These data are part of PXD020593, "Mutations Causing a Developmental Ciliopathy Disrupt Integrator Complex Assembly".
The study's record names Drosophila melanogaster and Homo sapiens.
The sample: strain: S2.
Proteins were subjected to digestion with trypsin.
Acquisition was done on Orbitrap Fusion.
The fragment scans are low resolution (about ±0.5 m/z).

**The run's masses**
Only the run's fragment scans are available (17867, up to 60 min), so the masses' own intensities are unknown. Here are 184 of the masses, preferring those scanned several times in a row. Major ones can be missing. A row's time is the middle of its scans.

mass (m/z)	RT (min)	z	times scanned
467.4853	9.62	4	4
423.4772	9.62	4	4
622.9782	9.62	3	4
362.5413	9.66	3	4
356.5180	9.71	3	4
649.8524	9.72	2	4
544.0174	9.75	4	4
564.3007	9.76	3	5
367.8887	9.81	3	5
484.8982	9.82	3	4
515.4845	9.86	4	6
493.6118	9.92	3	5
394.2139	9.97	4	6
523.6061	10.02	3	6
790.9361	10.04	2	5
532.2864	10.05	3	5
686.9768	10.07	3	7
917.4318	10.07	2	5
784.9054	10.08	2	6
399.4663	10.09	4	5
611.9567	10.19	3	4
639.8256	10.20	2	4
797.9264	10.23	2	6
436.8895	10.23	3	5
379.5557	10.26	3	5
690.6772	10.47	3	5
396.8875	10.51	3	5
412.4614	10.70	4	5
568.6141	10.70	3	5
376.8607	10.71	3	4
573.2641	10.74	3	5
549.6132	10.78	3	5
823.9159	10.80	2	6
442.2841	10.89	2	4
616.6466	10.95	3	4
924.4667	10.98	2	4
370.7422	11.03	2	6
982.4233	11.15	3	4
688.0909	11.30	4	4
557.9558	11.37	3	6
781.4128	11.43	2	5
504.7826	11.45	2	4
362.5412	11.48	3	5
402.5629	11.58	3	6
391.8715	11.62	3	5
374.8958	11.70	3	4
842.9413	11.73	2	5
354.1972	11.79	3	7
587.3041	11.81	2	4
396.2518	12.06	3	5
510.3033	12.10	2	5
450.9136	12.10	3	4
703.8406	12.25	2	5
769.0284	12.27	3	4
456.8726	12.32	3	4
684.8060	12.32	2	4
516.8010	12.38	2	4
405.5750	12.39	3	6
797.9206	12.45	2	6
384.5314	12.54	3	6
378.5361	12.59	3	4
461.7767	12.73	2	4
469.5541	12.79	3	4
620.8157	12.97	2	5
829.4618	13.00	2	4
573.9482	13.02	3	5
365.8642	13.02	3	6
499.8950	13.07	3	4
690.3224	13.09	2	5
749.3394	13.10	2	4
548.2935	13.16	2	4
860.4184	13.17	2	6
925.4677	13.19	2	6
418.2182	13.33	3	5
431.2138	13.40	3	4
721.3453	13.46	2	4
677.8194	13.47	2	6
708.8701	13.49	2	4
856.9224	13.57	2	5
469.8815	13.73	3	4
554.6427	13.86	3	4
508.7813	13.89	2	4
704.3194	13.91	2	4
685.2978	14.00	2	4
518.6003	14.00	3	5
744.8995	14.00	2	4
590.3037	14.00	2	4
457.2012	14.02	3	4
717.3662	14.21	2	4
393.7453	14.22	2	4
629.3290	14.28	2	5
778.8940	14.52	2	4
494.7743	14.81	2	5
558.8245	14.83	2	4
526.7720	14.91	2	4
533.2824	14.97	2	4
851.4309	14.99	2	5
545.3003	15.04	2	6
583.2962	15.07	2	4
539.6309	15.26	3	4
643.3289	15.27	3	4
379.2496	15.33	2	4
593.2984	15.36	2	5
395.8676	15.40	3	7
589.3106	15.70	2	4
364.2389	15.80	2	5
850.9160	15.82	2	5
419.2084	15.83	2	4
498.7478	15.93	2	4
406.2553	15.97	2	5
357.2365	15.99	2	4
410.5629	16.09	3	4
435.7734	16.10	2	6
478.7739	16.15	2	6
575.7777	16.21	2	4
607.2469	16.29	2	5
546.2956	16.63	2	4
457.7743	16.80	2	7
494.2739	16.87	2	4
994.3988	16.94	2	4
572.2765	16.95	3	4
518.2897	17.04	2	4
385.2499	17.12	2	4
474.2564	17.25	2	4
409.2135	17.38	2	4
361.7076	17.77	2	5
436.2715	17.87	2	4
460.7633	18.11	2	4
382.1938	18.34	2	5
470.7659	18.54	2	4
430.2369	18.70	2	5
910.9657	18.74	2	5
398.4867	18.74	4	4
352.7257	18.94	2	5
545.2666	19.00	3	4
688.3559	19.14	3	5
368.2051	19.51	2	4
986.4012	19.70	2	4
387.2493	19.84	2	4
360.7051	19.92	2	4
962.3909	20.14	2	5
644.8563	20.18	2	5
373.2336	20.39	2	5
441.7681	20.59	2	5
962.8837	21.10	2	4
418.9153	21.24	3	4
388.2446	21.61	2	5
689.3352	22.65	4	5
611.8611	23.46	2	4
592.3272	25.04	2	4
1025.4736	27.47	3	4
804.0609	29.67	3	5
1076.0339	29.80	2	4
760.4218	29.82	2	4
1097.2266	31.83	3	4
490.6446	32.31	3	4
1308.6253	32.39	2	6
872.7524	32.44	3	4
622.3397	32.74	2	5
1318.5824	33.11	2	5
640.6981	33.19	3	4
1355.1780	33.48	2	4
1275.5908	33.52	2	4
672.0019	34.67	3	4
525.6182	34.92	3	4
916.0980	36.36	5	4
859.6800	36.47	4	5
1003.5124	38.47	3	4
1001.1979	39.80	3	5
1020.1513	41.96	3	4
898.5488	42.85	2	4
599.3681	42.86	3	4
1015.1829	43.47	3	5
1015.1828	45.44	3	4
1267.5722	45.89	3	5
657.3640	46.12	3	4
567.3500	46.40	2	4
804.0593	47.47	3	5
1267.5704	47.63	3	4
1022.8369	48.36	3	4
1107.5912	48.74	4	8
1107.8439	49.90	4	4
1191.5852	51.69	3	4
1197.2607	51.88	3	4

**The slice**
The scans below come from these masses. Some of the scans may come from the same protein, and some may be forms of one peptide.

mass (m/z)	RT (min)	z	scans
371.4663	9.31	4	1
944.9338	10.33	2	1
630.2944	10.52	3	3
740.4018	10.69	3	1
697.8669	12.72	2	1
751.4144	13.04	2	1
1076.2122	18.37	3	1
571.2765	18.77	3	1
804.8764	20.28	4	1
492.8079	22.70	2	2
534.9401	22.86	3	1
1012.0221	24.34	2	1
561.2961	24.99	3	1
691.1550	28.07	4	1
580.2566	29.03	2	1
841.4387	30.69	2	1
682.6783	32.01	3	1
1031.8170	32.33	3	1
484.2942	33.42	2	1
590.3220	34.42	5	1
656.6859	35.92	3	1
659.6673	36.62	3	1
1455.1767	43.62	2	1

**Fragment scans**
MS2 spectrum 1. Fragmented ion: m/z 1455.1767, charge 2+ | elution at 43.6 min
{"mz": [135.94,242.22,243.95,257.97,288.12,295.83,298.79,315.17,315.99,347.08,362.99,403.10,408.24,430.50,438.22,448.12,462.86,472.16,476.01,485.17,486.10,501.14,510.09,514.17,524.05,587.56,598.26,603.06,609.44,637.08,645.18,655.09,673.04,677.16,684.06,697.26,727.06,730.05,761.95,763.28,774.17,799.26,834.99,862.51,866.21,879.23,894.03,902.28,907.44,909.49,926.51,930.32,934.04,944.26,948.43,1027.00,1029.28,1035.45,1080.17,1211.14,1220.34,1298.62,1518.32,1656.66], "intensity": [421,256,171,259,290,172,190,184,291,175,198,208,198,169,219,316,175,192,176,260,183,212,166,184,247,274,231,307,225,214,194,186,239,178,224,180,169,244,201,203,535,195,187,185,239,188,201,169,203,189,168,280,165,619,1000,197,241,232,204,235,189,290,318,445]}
Peptide: YGSAGSTAAWQDLQSLAEEAVTYFSEK, 60%
Peak identities: 944.26 = y8, 774.17 = y6, 257.97 = y2-H2O, 673.04 = y5, 1080.17 = b11, 362.99 = y3, 655.09 = y5-H2O, 677.16 = b8-H2O, 510.09 = y4

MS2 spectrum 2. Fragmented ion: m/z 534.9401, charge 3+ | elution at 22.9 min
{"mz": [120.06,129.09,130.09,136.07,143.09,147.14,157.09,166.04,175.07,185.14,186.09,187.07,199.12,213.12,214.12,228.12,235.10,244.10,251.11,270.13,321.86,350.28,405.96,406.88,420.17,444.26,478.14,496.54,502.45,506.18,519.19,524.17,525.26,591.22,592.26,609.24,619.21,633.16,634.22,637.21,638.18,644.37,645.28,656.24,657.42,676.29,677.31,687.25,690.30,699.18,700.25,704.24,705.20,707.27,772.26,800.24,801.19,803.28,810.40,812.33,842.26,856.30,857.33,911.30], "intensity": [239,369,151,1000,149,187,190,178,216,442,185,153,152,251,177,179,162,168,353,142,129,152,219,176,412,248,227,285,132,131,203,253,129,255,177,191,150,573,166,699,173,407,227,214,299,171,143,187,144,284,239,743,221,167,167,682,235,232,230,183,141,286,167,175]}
Peptide: HESLGLYVANVMNR, 99%
Peak identities: 136.07 = imm Y, 704.24 = y6, 637.21 = b6, 800.24 = b7, 633.16 = y5, 420.17 = y3, 524.17 = b5, 801.19 = b7 M+1, 803.28 = y7, 705.20 = y6 M+1, 175.07 = y1, 519.19 = y4, 609.24 = a6, 687.25 = y6-NH3, 638.18 = b6 M+1, 634.22 = y5 M+1, 619.21 = b6-H2O

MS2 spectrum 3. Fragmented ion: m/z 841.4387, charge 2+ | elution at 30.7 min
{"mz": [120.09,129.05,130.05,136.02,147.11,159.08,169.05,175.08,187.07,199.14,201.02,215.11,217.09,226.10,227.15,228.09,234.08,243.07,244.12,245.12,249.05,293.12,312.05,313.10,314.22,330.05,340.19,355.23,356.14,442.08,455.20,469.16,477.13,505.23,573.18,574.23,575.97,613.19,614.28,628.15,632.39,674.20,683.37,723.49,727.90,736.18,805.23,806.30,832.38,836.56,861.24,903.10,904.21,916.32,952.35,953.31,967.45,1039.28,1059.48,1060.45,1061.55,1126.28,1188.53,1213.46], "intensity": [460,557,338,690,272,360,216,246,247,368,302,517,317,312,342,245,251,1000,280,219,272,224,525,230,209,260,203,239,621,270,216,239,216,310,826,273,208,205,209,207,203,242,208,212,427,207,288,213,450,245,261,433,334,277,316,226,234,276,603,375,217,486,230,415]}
Peptide: ELLLSSSFMTPIESK, 99%
Peak identities: 243.07 = b2, 573.18 = y5, 356.14 = b3, 129.05 = y1-H2O, 215.11 = a2, 1126.28 = y10, 120.09 = imm F, 832.38 = p-H2O++, 1213.46 = y11, 952.35 = y8, 805.23 = y7, 1039.28 = y9, 574.23 = y5 M+1, 147.11 = y1, 234.08 = y2, 674.20 = y6, 469.16 = b4, 1188.53 = b11-H2O, 953.31 = y8 M+1, 477.13 = y8++

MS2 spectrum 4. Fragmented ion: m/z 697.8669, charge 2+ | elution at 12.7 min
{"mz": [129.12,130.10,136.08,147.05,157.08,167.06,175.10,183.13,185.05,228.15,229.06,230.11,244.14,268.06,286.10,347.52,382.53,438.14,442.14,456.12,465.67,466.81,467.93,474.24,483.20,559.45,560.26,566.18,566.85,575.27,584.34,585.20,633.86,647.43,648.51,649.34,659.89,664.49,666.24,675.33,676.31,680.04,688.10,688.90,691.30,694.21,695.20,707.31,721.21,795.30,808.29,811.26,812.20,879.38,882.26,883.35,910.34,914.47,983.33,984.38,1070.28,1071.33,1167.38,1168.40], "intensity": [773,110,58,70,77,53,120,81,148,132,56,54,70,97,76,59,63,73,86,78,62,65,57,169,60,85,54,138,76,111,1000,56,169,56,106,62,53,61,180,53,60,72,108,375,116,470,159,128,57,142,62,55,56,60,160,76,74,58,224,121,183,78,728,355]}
Peptide: KVPSTSTPSFSTR, 99%
Peak identities: 584.34 = y11++, 1167.38 = y11, 694.21 = y6, 688.90 = p-H2O++, 1168.40 = y11 M+1, 983.33 = y9, 1070.28 = y10, 633.86 = y12++, 882.26 = y8, 695.20 = y6 M+1, 795.30 = y7, 228.15 = b2, 984.38 = y9 M+1, 175.10 = y1, 575.27 = y11-H2O++, 442.14 = y8++, 1071.33 = y10 M+1, 157.08 = y1-H2O, 883.35 = y8 M+1, 676.31 = y6-H2O, 347.52 = y6++

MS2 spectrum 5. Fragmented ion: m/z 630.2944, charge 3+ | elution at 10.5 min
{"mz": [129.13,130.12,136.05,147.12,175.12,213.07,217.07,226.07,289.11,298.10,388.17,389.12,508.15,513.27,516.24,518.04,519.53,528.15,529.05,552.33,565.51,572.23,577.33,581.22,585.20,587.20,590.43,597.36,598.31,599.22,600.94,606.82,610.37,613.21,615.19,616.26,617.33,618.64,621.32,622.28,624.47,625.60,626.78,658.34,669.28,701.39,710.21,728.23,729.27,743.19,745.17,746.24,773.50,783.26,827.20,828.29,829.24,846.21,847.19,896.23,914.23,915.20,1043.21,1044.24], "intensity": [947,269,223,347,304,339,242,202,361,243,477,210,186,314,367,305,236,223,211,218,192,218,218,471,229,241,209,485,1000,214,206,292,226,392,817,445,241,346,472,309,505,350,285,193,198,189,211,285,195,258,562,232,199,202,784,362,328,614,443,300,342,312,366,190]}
Peptide: LREESPDSETDNQVNR, 99%
Peak identities: 615.19 = b5, 827.20 = b7, 846.21 = y7, 745.17 = y6, 624.47 = p-H2O+++, 388.17 = y3, 516.24 = y4, 1043.21 = b9, 828.29 = b7 M+1, 289.11 = y2, 914.23 = b8, 175.12 = y1, 728.23 = y6-NH3, 746.24 = y6 M+1, 528.15 = b4, 1044.24 = b9 M+1

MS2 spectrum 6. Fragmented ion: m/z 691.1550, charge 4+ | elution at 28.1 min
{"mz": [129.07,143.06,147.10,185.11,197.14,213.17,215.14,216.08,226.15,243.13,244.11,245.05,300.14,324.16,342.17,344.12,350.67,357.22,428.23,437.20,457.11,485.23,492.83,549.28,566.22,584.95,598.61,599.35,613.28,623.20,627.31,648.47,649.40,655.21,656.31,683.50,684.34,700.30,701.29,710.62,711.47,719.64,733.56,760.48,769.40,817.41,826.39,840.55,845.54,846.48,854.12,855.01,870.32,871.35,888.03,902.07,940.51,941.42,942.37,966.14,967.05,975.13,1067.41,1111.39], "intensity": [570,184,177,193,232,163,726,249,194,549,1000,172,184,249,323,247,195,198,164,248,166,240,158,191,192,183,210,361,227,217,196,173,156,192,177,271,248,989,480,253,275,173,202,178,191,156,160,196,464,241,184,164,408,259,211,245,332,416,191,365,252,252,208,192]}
Peptide: ELVIEGIKPPPQHVLGLAGLSQQLPK, 99%
Peak identities: 244.11 = y2, 700.30 = y6, 215.14 = a2, 129.07 = y1-H2O, 243.13 = b2 or y4++, 701.29 = y6 M+1, 845.54 = b16-H2O++, 941.42 = y9, 870.32 = y8, 966.14 = b19-H2O++, 940.51 = y18++, 342.17 = b3, 871.35 = y8 M+1, 975.13 = b19++, 324.16 = b3-H2O, 437.20 = b4-H2O, 902.07 = b17-H2O++, 485.23 = y4, 613.28 = y5, 357.22 = y3, 350.67 = y6++, 566.22 = b5-H2O, 942.37 = y9 M+1, 769.40 = b14++, 760.48 = b14-H2O++, 147.10 = y1, 826.39 = b15++

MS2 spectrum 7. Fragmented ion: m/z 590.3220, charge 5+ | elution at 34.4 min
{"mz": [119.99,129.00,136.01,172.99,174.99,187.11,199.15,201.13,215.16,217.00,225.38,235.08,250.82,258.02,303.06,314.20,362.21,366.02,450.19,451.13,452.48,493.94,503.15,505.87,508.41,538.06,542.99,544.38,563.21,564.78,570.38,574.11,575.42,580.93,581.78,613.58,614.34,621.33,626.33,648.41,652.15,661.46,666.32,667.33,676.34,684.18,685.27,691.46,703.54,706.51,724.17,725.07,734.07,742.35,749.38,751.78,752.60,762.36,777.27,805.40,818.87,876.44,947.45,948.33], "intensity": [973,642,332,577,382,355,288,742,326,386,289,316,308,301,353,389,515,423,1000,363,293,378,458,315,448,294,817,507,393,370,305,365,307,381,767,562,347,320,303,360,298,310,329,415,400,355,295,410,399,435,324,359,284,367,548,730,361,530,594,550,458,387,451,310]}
Peptide: DLHQAC[Carbamidomethyl]IDHFTGQLLLHAVTLIFKR via the M+1 peak, 99%
Peak identities: 450.19 = y3, 119.99 = imm F, 777.27 = y6, 805.40 = y14++, 762.36 = b13++, 818.87 = b14++, 947.45 = y8, 366.02 = b3, 676.34 = y5, 563.21 = y4, 876.44 = y7, 174.99 = y1, 451.13 = y3 M+1, 303.06 = y2, 948.33 = y8 M+1, 225.38 = y3++

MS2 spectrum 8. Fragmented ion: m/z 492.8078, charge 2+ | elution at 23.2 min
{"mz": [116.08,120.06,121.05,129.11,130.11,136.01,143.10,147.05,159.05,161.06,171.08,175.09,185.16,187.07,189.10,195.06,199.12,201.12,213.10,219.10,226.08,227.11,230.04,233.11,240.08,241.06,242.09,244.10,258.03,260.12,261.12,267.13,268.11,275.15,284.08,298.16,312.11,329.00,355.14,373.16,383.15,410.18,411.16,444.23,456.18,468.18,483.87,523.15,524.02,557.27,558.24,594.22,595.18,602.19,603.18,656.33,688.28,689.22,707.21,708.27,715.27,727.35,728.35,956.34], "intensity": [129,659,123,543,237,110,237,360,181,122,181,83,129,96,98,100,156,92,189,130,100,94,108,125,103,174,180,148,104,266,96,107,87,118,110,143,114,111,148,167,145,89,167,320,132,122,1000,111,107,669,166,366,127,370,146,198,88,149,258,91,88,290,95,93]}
Peptide: QEAVLALIK, 99%
Peak identities: 483.87 = p-H2O++, 557.27 = y5, 129.11 = y1-H2O, 594.22 = b6-H2O, 147.05 = y1, 444.23 = y4, 727.35 = y7, 260.12 = y2, 707.21 = b7-H2O, 656.33 = y6, 242.09 = y2-H2O, 241.06 = b2-NH3, 373.16 = y3, 558.24 = y5 M+1, 355.14 = y3-H2O, 312.11 = b3-NH3, 523.15 = b5-H2O, 329.00 = b3, 230.04 = a2, 258.03 = b2, 240.08 = b2-H2O, 728.35 = y7 M+1, 410.18 = b4-H2O

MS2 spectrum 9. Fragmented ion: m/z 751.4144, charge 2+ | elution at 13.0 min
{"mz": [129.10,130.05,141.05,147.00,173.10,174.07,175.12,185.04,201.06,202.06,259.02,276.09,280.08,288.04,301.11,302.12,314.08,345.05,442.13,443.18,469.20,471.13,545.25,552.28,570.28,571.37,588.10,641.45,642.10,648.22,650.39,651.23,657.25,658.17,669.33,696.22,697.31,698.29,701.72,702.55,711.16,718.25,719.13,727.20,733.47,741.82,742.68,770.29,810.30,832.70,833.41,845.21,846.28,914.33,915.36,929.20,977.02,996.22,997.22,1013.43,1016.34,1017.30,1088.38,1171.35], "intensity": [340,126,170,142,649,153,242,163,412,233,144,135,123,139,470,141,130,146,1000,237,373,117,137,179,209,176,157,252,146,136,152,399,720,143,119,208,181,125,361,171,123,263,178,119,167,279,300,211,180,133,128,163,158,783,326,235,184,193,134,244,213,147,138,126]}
Peptide: SLSSNVGSTVKPPTK, 99%
Peak identities: 442.13 = y4, 914.33 = y9, 173.10 = a2, 201.06 = b2, 651.23 = y13++, 129.10 = y1-H2O, 915.36 = y9 M+1, 1013.43 = y10, 443.18 = y4 M+1, 770.29 = y7, 570.28 = y5, 552.28 = y5-H2O, 588.10 = b6, 345.05 = y3, 147.00 = y1, 288.04 = b3, 833.41 = b9, 669.33 = y6, 471.13 = b5-H2O

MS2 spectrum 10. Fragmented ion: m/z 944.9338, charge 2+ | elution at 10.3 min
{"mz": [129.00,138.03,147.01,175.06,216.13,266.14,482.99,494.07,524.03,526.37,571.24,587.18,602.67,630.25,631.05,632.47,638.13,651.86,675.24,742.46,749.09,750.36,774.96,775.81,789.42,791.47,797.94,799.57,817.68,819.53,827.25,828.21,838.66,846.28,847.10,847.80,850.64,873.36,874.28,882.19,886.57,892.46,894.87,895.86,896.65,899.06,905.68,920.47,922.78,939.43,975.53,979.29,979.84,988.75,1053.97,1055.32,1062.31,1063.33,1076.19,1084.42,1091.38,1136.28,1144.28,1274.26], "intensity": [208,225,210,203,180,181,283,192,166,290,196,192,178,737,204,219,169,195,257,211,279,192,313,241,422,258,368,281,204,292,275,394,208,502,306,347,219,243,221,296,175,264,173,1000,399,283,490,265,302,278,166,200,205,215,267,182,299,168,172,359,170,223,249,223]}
The same neutral mass as scan 5, in a different charge state and at about the same time. Recurring here: that scan's b7, y1 and y7.
Peptide: LREESPDSETDNQVNR, 90%
Peak identities: 630.25 = y5, 846.28 = y7, 847.10 = y7 M+1, 1062.31 = y9, 827.25 = b7, 1144.28 = b10, 1274.26 = y11, 175.06 = y1, 587.18 = a5, 1063.33 = y9 M+1, 975.53 = y8

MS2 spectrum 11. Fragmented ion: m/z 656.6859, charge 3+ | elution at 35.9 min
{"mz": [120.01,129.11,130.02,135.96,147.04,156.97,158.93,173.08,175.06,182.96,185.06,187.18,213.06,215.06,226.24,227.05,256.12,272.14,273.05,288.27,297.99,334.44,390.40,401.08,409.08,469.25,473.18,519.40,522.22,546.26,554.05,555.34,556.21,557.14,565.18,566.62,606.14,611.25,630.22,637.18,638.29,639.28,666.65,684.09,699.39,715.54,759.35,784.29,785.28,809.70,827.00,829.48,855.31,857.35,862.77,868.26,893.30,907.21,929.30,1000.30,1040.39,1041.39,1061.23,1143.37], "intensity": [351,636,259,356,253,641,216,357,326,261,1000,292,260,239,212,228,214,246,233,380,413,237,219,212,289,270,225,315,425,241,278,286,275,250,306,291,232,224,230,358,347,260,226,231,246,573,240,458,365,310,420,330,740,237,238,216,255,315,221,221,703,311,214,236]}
Peptide: LASDITLTIGQAFDLAYR, 99%
Peak identities: 185.06 = b2, 855.31 = y7, 1040.39 = y9, 156.97 = y1-H2O or a2, 784.29 = y6, 522.22 = y4, 637.18 = y5, 135.96 = imm Y, 120.01 = imm F, 175.06 = y1, 1041.39 = y9 M+1, 409.08 = y3, 272.14 = b3

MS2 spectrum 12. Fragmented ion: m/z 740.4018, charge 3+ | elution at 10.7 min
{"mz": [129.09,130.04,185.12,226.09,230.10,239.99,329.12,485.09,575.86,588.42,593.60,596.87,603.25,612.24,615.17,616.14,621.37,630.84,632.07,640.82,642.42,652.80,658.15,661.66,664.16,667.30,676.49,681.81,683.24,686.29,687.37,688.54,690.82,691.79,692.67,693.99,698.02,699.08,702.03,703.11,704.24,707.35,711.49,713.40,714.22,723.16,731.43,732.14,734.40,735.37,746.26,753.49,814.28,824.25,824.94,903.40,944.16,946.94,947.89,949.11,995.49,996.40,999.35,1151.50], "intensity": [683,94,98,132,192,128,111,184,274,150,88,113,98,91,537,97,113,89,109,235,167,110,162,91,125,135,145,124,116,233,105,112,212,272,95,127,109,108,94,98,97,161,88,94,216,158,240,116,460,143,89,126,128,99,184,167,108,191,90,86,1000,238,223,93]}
Peptide: KTPSSAAAPKPAIGQQAPASGQR, 90%
Peak identities: 995.49 = y21++, 615.17 = y6, 734.40 = p-H2O+++, 640.82 = y13++, 686.29 = y7 or a8, 999.35 = y10, 714.22 = b8, 230.10 = b2, 946.94 = y20++, 903.40 = y19++, 814.28 = y8, 753.49 = y15++, 824.25 = y17++, 616.14 = y6 M+1

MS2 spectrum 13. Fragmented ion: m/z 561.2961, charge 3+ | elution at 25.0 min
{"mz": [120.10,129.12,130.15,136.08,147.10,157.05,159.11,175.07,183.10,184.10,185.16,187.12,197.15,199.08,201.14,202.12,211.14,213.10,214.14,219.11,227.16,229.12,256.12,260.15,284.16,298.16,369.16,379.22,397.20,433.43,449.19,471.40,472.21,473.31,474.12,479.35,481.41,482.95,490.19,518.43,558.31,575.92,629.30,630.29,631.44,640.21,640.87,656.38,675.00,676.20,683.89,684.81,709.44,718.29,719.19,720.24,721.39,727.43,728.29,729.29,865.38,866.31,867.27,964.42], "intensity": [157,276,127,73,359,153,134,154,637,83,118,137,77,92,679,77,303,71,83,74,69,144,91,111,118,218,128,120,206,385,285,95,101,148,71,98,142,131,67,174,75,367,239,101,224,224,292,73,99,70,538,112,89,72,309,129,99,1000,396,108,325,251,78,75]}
Peptide: EVSSEDAVHVAANLLK, 99%
Peak identities: 727.43 = y14++, 201.14 = a2, 683.89 = y13++, 433.43 = y8++, 575.92 = y11++, 147.10 = y1, 865.38 = y8, 629.30 = y6, 640.21 = y12++, 229.12 = b2, 187.12 = y3++, 482.95 = y9++, 260.15 = y2, 630.29 = y6 M+1, 964.42 = y9, 558.31 = y5

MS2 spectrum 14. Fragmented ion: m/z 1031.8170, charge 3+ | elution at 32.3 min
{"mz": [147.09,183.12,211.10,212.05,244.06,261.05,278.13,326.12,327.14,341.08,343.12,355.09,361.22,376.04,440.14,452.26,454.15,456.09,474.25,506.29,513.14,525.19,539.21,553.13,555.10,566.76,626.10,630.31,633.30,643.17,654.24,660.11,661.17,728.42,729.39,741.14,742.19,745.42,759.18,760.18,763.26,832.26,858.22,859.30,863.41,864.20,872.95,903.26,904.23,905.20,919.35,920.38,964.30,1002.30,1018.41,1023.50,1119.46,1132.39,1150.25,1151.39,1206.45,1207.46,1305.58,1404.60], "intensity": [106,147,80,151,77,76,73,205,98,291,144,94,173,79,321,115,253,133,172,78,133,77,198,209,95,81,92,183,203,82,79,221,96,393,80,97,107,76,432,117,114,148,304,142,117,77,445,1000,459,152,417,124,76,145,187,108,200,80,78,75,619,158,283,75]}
Peptide: DVLDHGPETSVDMELPLDQVPNDADIMK, 90%
Peak identities: 903.26 = y8, 904.23 = y8 M+1, 728.42 = y13++, 633.30 = b12++, 1002.30 = y9, 863.41 = b8, 452.26 = y8++, 763.26 = b14++, 1023.50 = a10, 147.09 = y1, 1132.39 = b11-H2O, 506.29 = y4, 261.05 = y2-NH3, 964.30 = b9, 278.13 = y2

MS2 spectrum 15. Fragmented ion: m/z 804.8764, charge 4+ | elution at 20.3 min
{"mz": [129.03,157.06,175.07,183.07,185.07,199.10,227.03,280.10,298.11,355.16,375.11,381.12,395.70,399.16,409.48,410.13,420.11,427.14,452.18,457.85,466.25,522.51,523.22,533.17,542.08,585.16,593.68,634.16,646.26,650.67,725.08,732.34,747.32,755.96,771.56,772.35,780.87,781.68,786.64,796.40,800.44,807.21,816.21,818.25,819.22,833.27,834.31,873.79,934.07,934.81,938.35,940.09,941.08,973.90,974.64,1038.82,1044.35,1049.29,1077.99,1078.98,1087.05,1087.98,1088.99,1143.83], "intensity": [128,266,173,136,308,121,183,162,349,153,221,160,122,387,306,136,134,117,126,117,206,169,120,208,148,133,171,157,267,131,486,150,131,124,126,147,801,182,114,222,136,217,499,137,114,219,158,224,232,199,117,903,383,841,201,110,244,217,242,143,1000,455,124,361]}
Peptide: SPLTPANHILPEAEDAPYGGHTN[Deamidated]GGQTDAER, 80%; alternatively SPLTPANHILPEAEDAPYGGHTNGGQ[Deamidated]TDAER, 5%
Too few site-determining ions to place the modification firmly.
Peak identities for the first candidate: 1087.05 = y21++, 940.09 = y27+++, 973.90 = y19++, 780.87 = y15++, 816.21 = y16++, 725.08 = y21+++, 399.16 = b4, 1143.83 = y22++, 298.11 = b3, 185.07 = b2, 157.06 = a2 or y1-H2O, 1077.99 = y21-H2O++, 873.79 = y17++, 375.11 = y3, 833.27 = y8, 1049.29 = y10, 466.25 = b9++, 175.07 = y1, 593.68 = y11++, 280.10 = b3-H2O, 381.12 = b4-H2O, 732.34 = y14++, 818.25 = b8, 650.67 = y13++, 938.35 = y18++, 1038.82 = y20++

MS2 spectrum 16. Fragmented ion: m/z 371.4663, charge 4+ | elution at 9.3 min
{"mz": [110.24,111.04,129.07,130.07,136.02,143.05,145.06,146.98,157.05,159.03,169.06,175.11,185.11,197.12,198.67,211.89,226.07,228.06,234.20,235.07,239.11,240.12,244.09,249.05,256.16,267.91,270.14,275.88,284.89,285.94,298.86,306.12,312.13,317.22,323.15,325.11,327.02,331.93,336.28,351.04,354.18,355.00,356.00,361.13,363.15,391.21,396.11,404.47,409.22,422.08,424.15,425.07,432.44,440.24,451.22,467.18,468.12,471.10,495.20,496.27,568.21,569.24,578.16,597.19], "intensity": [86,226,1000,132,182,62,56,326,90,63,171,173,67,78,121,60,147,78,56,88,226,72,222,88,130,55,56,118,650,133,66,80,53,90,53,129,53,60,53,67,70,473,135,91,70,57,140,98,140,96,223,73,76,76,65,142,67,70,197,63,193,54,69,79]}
Peptide: VRPAATM[Oxidation]TAPVKPK, 99%
Peak identities: 129.07 = y1-H2O or b2++, 284.89 = y5++, 146.98 = y1, 424.15 = b4, 244.09 = y2, 495.20 = b5, 568.21 = y5 or a6, 226.07 = y2-H2O, 467.18 = a5, 256.16 = b2, 325.11 = a3, 228.06 = a2, 425.07 = b4 M+1, 354.18 = y3-H2O, 496.27 = b5 M+1

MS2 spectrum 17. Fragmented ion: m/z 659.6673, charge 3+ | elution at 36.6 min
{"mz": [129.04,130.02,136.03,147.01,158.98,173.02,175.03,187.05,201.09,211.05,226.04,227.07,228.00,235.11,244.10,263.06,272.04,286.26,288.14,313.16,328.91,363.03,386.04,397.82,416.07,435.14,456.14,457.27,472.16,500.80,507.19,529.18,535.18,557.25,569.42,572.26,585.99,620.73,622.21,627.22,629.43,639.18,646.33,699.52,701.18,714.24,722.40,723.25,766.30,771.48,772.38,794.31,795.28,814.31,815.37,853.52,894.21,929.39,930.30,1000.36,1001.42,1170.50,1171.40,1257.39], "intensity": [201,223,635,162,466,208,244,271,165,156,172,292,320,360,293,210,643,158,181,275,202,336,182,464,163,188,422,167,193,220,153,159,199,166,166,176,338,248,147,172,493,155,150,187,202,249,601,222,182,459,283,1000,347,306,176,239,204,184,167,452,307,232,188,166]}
Peptide: DGVYVWSGIADLEHFIR, 99%
Peak identities: 272.04 = b3, 136.03 = imm Y, 722.40 = y12++, 629.43 = y11++, 158.98 = imm W, 771.48 = b14++ or y13++, 1000.36 = y8, 585.99 = y10++, 1001.42 = y8 M+1, 814.31 = y6, 244.10 = a3, 175.03 = y1, 853.52 = y14++, 1170.50 = y10, 500.80 = y8++, 173.02 = b2, 701.18 = y5, 1171.40 = y10 M+1, 435.14 = y3 or b4, 929.39 = y7, 288.14 = y2, 815.37 = y6 M+1, 572.26 = y4, 557.25 = y9++, 569.42 = y14+++, 1257.39 = y11, 639.18 = b12++

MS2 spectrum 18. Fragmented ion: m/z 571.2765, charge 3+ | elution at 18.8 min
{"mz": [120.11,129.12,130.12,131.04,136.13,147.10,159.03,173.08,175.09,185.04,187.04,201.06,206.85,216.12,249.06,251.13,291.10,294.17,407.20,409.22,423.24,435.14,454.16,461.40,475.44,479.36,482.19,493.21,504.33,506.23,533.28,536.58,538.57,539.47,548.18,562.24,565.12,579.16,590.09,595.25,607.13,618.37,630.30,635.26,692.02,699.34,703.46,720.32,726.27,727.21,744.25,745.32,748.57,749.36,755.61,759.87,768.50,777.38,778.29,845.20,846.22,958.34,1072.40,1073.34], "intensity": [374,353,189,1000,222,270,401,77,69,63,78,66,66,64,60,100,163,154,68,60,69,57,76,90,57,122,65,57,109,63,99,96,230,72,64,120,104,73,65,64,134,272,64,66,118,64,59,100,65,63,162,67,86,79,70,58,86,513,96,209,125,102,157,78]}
Peptide: SAGGGFYNLTHQNAFK, 99%
Peak identities: 131.04 = a2, 777.38 = y14++, 159.03 = b2, 120.11 = imm F, 129.12 = y1-H2O, 618.37 = y10++, 147.10 = y1, 136.13 = imm Y, 845.20 = y7, 744.25 = y6, 1072.40 = y9, 294.17 = y2, 607.13 = y5, 846.22 = y7 M+1, 479.36 = y4 or y8++, 692.02 = y11++, 565.12 = p-H2O+++, 958.34 = y8, 720.32 = y12++, 768.50 = y14-H2O++, 748.57 = y13++, 1073.34 = y9 M+1, 423.24 = y7++, 745.32 = y6 M+1, 590.09 = y5-NH3, 216.12 = b3

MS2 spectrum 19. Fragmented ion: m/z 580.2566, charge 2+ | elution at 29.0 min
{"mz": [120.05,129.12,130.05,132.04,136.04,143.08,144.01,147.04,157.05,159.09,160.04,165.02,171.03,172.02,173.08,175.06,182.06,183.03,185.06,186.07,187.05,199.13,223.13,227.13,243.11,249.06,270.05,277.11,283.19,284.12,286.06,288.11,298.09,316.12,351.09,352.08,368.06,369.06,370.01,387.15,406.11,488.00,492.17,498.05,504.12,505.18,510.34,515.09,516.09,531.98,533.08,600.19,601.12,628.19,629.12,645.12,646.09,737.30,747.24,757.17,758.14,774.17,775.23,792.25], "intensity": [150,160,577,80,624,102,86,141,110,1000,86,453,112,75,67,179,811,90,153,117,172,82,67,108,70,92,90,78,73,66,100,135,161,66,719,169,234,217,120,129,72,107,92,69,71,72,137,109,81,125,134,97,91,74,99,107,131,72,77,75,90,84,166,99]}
Peptide: no confident match

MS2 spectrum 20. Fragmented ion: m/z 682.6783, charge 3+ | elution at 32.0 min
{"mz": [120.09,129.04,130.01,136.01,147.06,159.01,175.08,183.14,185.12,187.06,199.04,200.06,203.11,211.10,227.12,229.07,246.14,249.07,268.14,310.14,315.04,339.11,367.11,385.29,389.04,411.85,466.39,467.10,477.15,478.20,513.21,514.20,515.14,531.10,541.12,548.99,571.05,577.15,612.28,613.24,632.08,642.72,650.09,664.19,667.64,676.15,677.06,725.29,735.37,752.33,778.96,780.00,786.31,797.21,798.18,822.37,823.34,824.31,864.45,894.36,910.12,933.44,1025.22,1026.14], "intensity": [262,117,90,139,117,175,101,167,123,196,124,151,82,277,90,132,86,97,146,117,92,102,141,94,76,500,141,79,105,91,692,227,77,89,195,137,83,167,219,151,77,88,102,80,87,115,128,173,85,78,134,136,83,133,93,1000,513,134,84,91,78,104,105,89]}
Peptide: DSEGC[Carbamidomethyl]TFLDAQPLVPAVVK, 99%
Peak identities: 822.37 = y8, 513.21 = y5, 823.34 = y8 M+1, 411.85 = y8++, 120.09 = imm F, 514.20 = y5 M+1, 612.28 = y6, 725.29 = y7, 548.99 = b5, 797.21 = b7, 229.07 = y2-NH3, 147.06 = y1, 1025.22 = b9, 933.44 = y9-NH3, 650.09 = b6, 246.14 = y2, 910.12 = b8, 632.08 = b6-H2O, 389.04 = b4

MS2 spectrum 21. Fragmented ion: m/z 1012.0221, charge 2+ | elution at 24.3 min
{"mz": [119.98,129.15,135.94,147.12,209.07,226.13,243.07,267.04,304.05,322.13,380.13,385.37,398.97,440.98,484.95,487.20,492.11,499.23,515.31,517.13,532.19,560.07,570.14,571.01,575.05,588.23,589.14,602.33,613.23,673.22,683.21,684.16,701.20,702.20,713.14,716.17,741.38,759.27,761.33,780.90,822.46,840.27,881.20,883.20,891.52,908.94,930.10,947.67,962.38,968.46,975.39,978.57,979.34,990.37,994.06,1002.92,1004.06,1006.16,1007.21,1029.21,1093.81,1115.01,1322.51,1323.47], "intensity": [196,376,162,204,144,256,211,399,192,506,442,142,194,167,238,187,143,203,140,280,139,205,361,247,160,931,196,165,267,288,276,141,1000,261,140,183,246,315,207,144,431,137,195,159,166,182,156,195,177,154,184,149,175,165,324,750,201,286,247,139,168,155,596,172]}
Peptide: EHLHAIPSYTDNLPIFR, 99%
Peak identities: 701.20 = b6, 588.23 = b5, 1002.92 = p-H2O++, 1322.51 = y11, 322.13 = y2, 380.13 = b3, 822.46 = y14++, 267.04 = b2, 570.14 = b5-H2O or y9++, 759.27 = y6, 673.22 = a6, 517.13 = b4, 683.21 = b6-H2O, 613.23 = y10++, 702.20 = b6 M+1, 741.38 = y6-H2O, 499.23 = b4-H2O, 589.14 = b5 M+1, 119.98 = imm F, 947.67 = y16++, 304.05 = y2-H2O, 975.39 = y8, 1323.47 = y11 M+1, 135.94 = imm Y, 684.16 = b6-H2O M+1, 532.19 = y4

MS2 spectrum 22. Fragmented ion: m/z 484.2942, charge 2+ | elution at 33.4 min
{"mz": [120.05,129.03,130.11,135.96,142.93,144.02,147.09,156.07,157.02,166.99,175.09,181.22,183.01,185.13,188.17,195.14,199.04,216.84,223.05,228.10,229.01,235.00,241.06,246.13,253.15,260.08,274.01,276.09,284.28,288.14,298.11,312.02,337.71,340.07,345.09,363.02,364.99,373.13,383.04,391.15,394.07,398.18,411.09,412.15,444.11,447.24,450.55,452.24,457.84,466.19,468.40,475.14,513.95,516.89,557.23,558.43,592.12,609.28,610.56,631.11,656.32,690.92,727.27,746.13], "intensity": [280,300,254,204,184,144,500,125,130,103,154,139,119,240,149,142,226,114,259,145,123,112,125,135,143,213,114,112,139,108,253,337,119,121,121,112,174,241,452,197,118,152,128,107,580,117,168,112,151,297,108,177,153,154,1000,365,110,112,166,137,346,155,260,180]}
Against scan 8, this peptide measures about 17.03 Da lighter. Recurring here: that scan's y1, y2, y3, y4, y5, y6 and y7. Moved by the same mass: scan 8's b2 to 241.06, b3 to 312.02.
Peptide: [Gln->pyro-Glu]-QEAVLALIK, 99%
Peak identities: 557.23 = y5, 444.11 = y4, 147.09 = y1, 656.32 = y6, 312.02 = b3, 727.27 = y7, 373.13 = y3, 260.08 = y2, 475.14 = p-H2O++, 411.09 = b4, 241.06 = b2, 394.07 = b4-NH3

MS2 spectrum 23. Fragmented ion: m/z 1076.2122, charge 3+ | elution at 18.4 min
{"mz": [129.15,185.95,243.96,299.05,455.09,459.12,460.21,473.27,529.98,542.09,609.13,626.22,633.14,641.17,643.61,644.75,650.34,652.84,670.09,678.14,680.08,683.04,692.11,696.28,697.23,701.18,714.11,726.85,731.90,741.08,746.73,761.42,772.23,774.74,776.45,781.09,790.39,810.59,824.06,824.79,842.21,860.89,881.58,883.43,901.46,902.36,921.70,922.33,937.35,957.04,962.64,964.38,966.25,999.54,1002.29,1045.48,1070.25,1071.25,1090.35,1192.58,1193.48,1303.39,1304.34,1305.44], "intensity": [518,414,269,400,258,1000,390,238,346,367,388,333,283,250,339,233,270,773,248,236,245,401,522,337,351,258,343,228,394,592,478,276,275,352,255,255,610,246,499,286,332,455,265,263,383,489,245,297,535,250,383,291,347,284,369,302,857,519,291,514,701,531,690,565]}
Peptide: NALNETAKPIEDSPVVGSVSQSTEANKPSQK via the M+1 peak, 90%
Peak identities: 459.12 = y4, 652.84 = y12++, 1304.34 = y12, 790.39 = b15++, 741.08 = b14++, 1305.44 = y12 M+1, 1192.58 = y23++, 824.06 = y16++, 185.95 = b2, 299.05 = b3, 460.21 = y4 M+1, 901.46 = y8, 1002.29 = y9, 542.09 = b5, 774.74 = y15++, 714.11 = b7, 842.21 = b8, 772.23 = y7, 883.43 = y8-H2O, 701.18 = y6, 921.70 = y18++

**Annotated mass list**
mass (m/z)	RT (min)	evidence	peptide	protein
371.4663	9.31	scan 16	VRPAATM[Oxidation]TAPVKPK	Map205
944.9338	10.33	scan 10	LREESPDSETDNQVNR	XRCC1
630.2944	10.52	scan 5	LREESPDSETDNQVNR	XRCC1
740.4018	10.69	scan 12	KTPSSAAAPKPAIGQQAPASGQR	Map60
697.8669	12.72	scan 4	KVPSTSTPSFSTR	Map205
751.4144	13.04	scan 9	SLSSNVGSTVKPPTK	Map205
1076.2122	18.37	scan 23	NALNETAKPIEDSPVVGSVSQSTEANKPSQK via the M+1 peak	Nup358
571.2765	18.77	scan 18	SAGGGFYNLTHQNAFK	Nup358
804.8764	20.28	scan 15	SPLTPANHILPEAEDAPYGGHTN[Deamidated]GGQTDAER (site uncertain)	LD40415p (Q9VMM4)
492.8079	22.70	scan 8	QEAVLALIK	LD40415p (Q9VMM4)
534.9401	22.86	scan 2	HESLGLYVANVMNR	Map60
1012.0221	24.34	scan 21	EHLHAIPSYTDNLPIFR	LD40415p (Q9VMM4)
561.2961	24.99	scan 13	EVSSEDAVHVAANLLK	XRCC1
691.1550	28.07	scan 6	ELVIEGIKPPPQHVLGLAGLSQQLPK	Taf4
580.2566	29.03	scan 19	unknown	-
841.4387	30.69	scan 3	ELLLSSSFMTPIESK	XRCC1
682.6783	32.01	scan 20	DSEGC[Carbamidomethyl]TFLDAQPLVPAVVK	LD40415p (Q9VMM4)
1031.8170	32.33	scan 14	DVLDHGPETSVDMELPLDQVPNDADIMK	Map205
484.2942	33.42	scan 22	[Gln->pyro-Glu]-QEAVLALIK	LD40415p (Q9VMM4)
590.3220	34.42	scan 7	DLHQAC[Carbamidomethyl]IDHFTGQLLLHAVTLIFKR via the M+1 peak	Nup358
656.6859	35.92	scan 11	LASDITLTIGQAFDLAYR	ced-6
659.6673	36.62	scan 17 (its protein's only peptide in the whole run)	DGVYVWSGIADLEHFIR	Ect3 (rests on one peptide)
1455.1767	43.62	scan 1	YGSAGSTAAWQDLQSLAEEAVTYFSEK (uncertain)	Nup358, if the peptide is right

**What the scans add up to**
- Scans 2 and 12: 2 peptides of CP60 (Map60, Q24147). These scans cover residues 200-222 and 400-413 of its 440 residues.
- Scans 3, 5, 10 and 13: 3 peptides of DNA repair protein XRCC1 (XRCC1, Q9UB07). These scans cover residues 11-26, 84-98 and 173-188 of its 614 residues.
- Scans 4, 9, 14 and 16: 4 peptides of 205 kDa microtubule-associated protein (Map205, P23226). These scans cover residues 345-372, 874-888, 972-985 and 1001-1013 of its 1185 residues.
- Scans 7, 18 and 23: 3 peptides of E3 SUMO-protein ligase RanBP2 (Nup358, A0A0B4K7J2). These scans cover residues 294-318, 2144-2174 and 2515-2530 of its 2718 residues. Scan 1 may belong here too.
- Scans 8, 15, 20, 21 and 22: 4 peptides of LD40415p (Dmel\CG14005, Q9VMM4). These scans cover residues 26-42, 144-162, 205-235 and 301-309 of its 317 residues.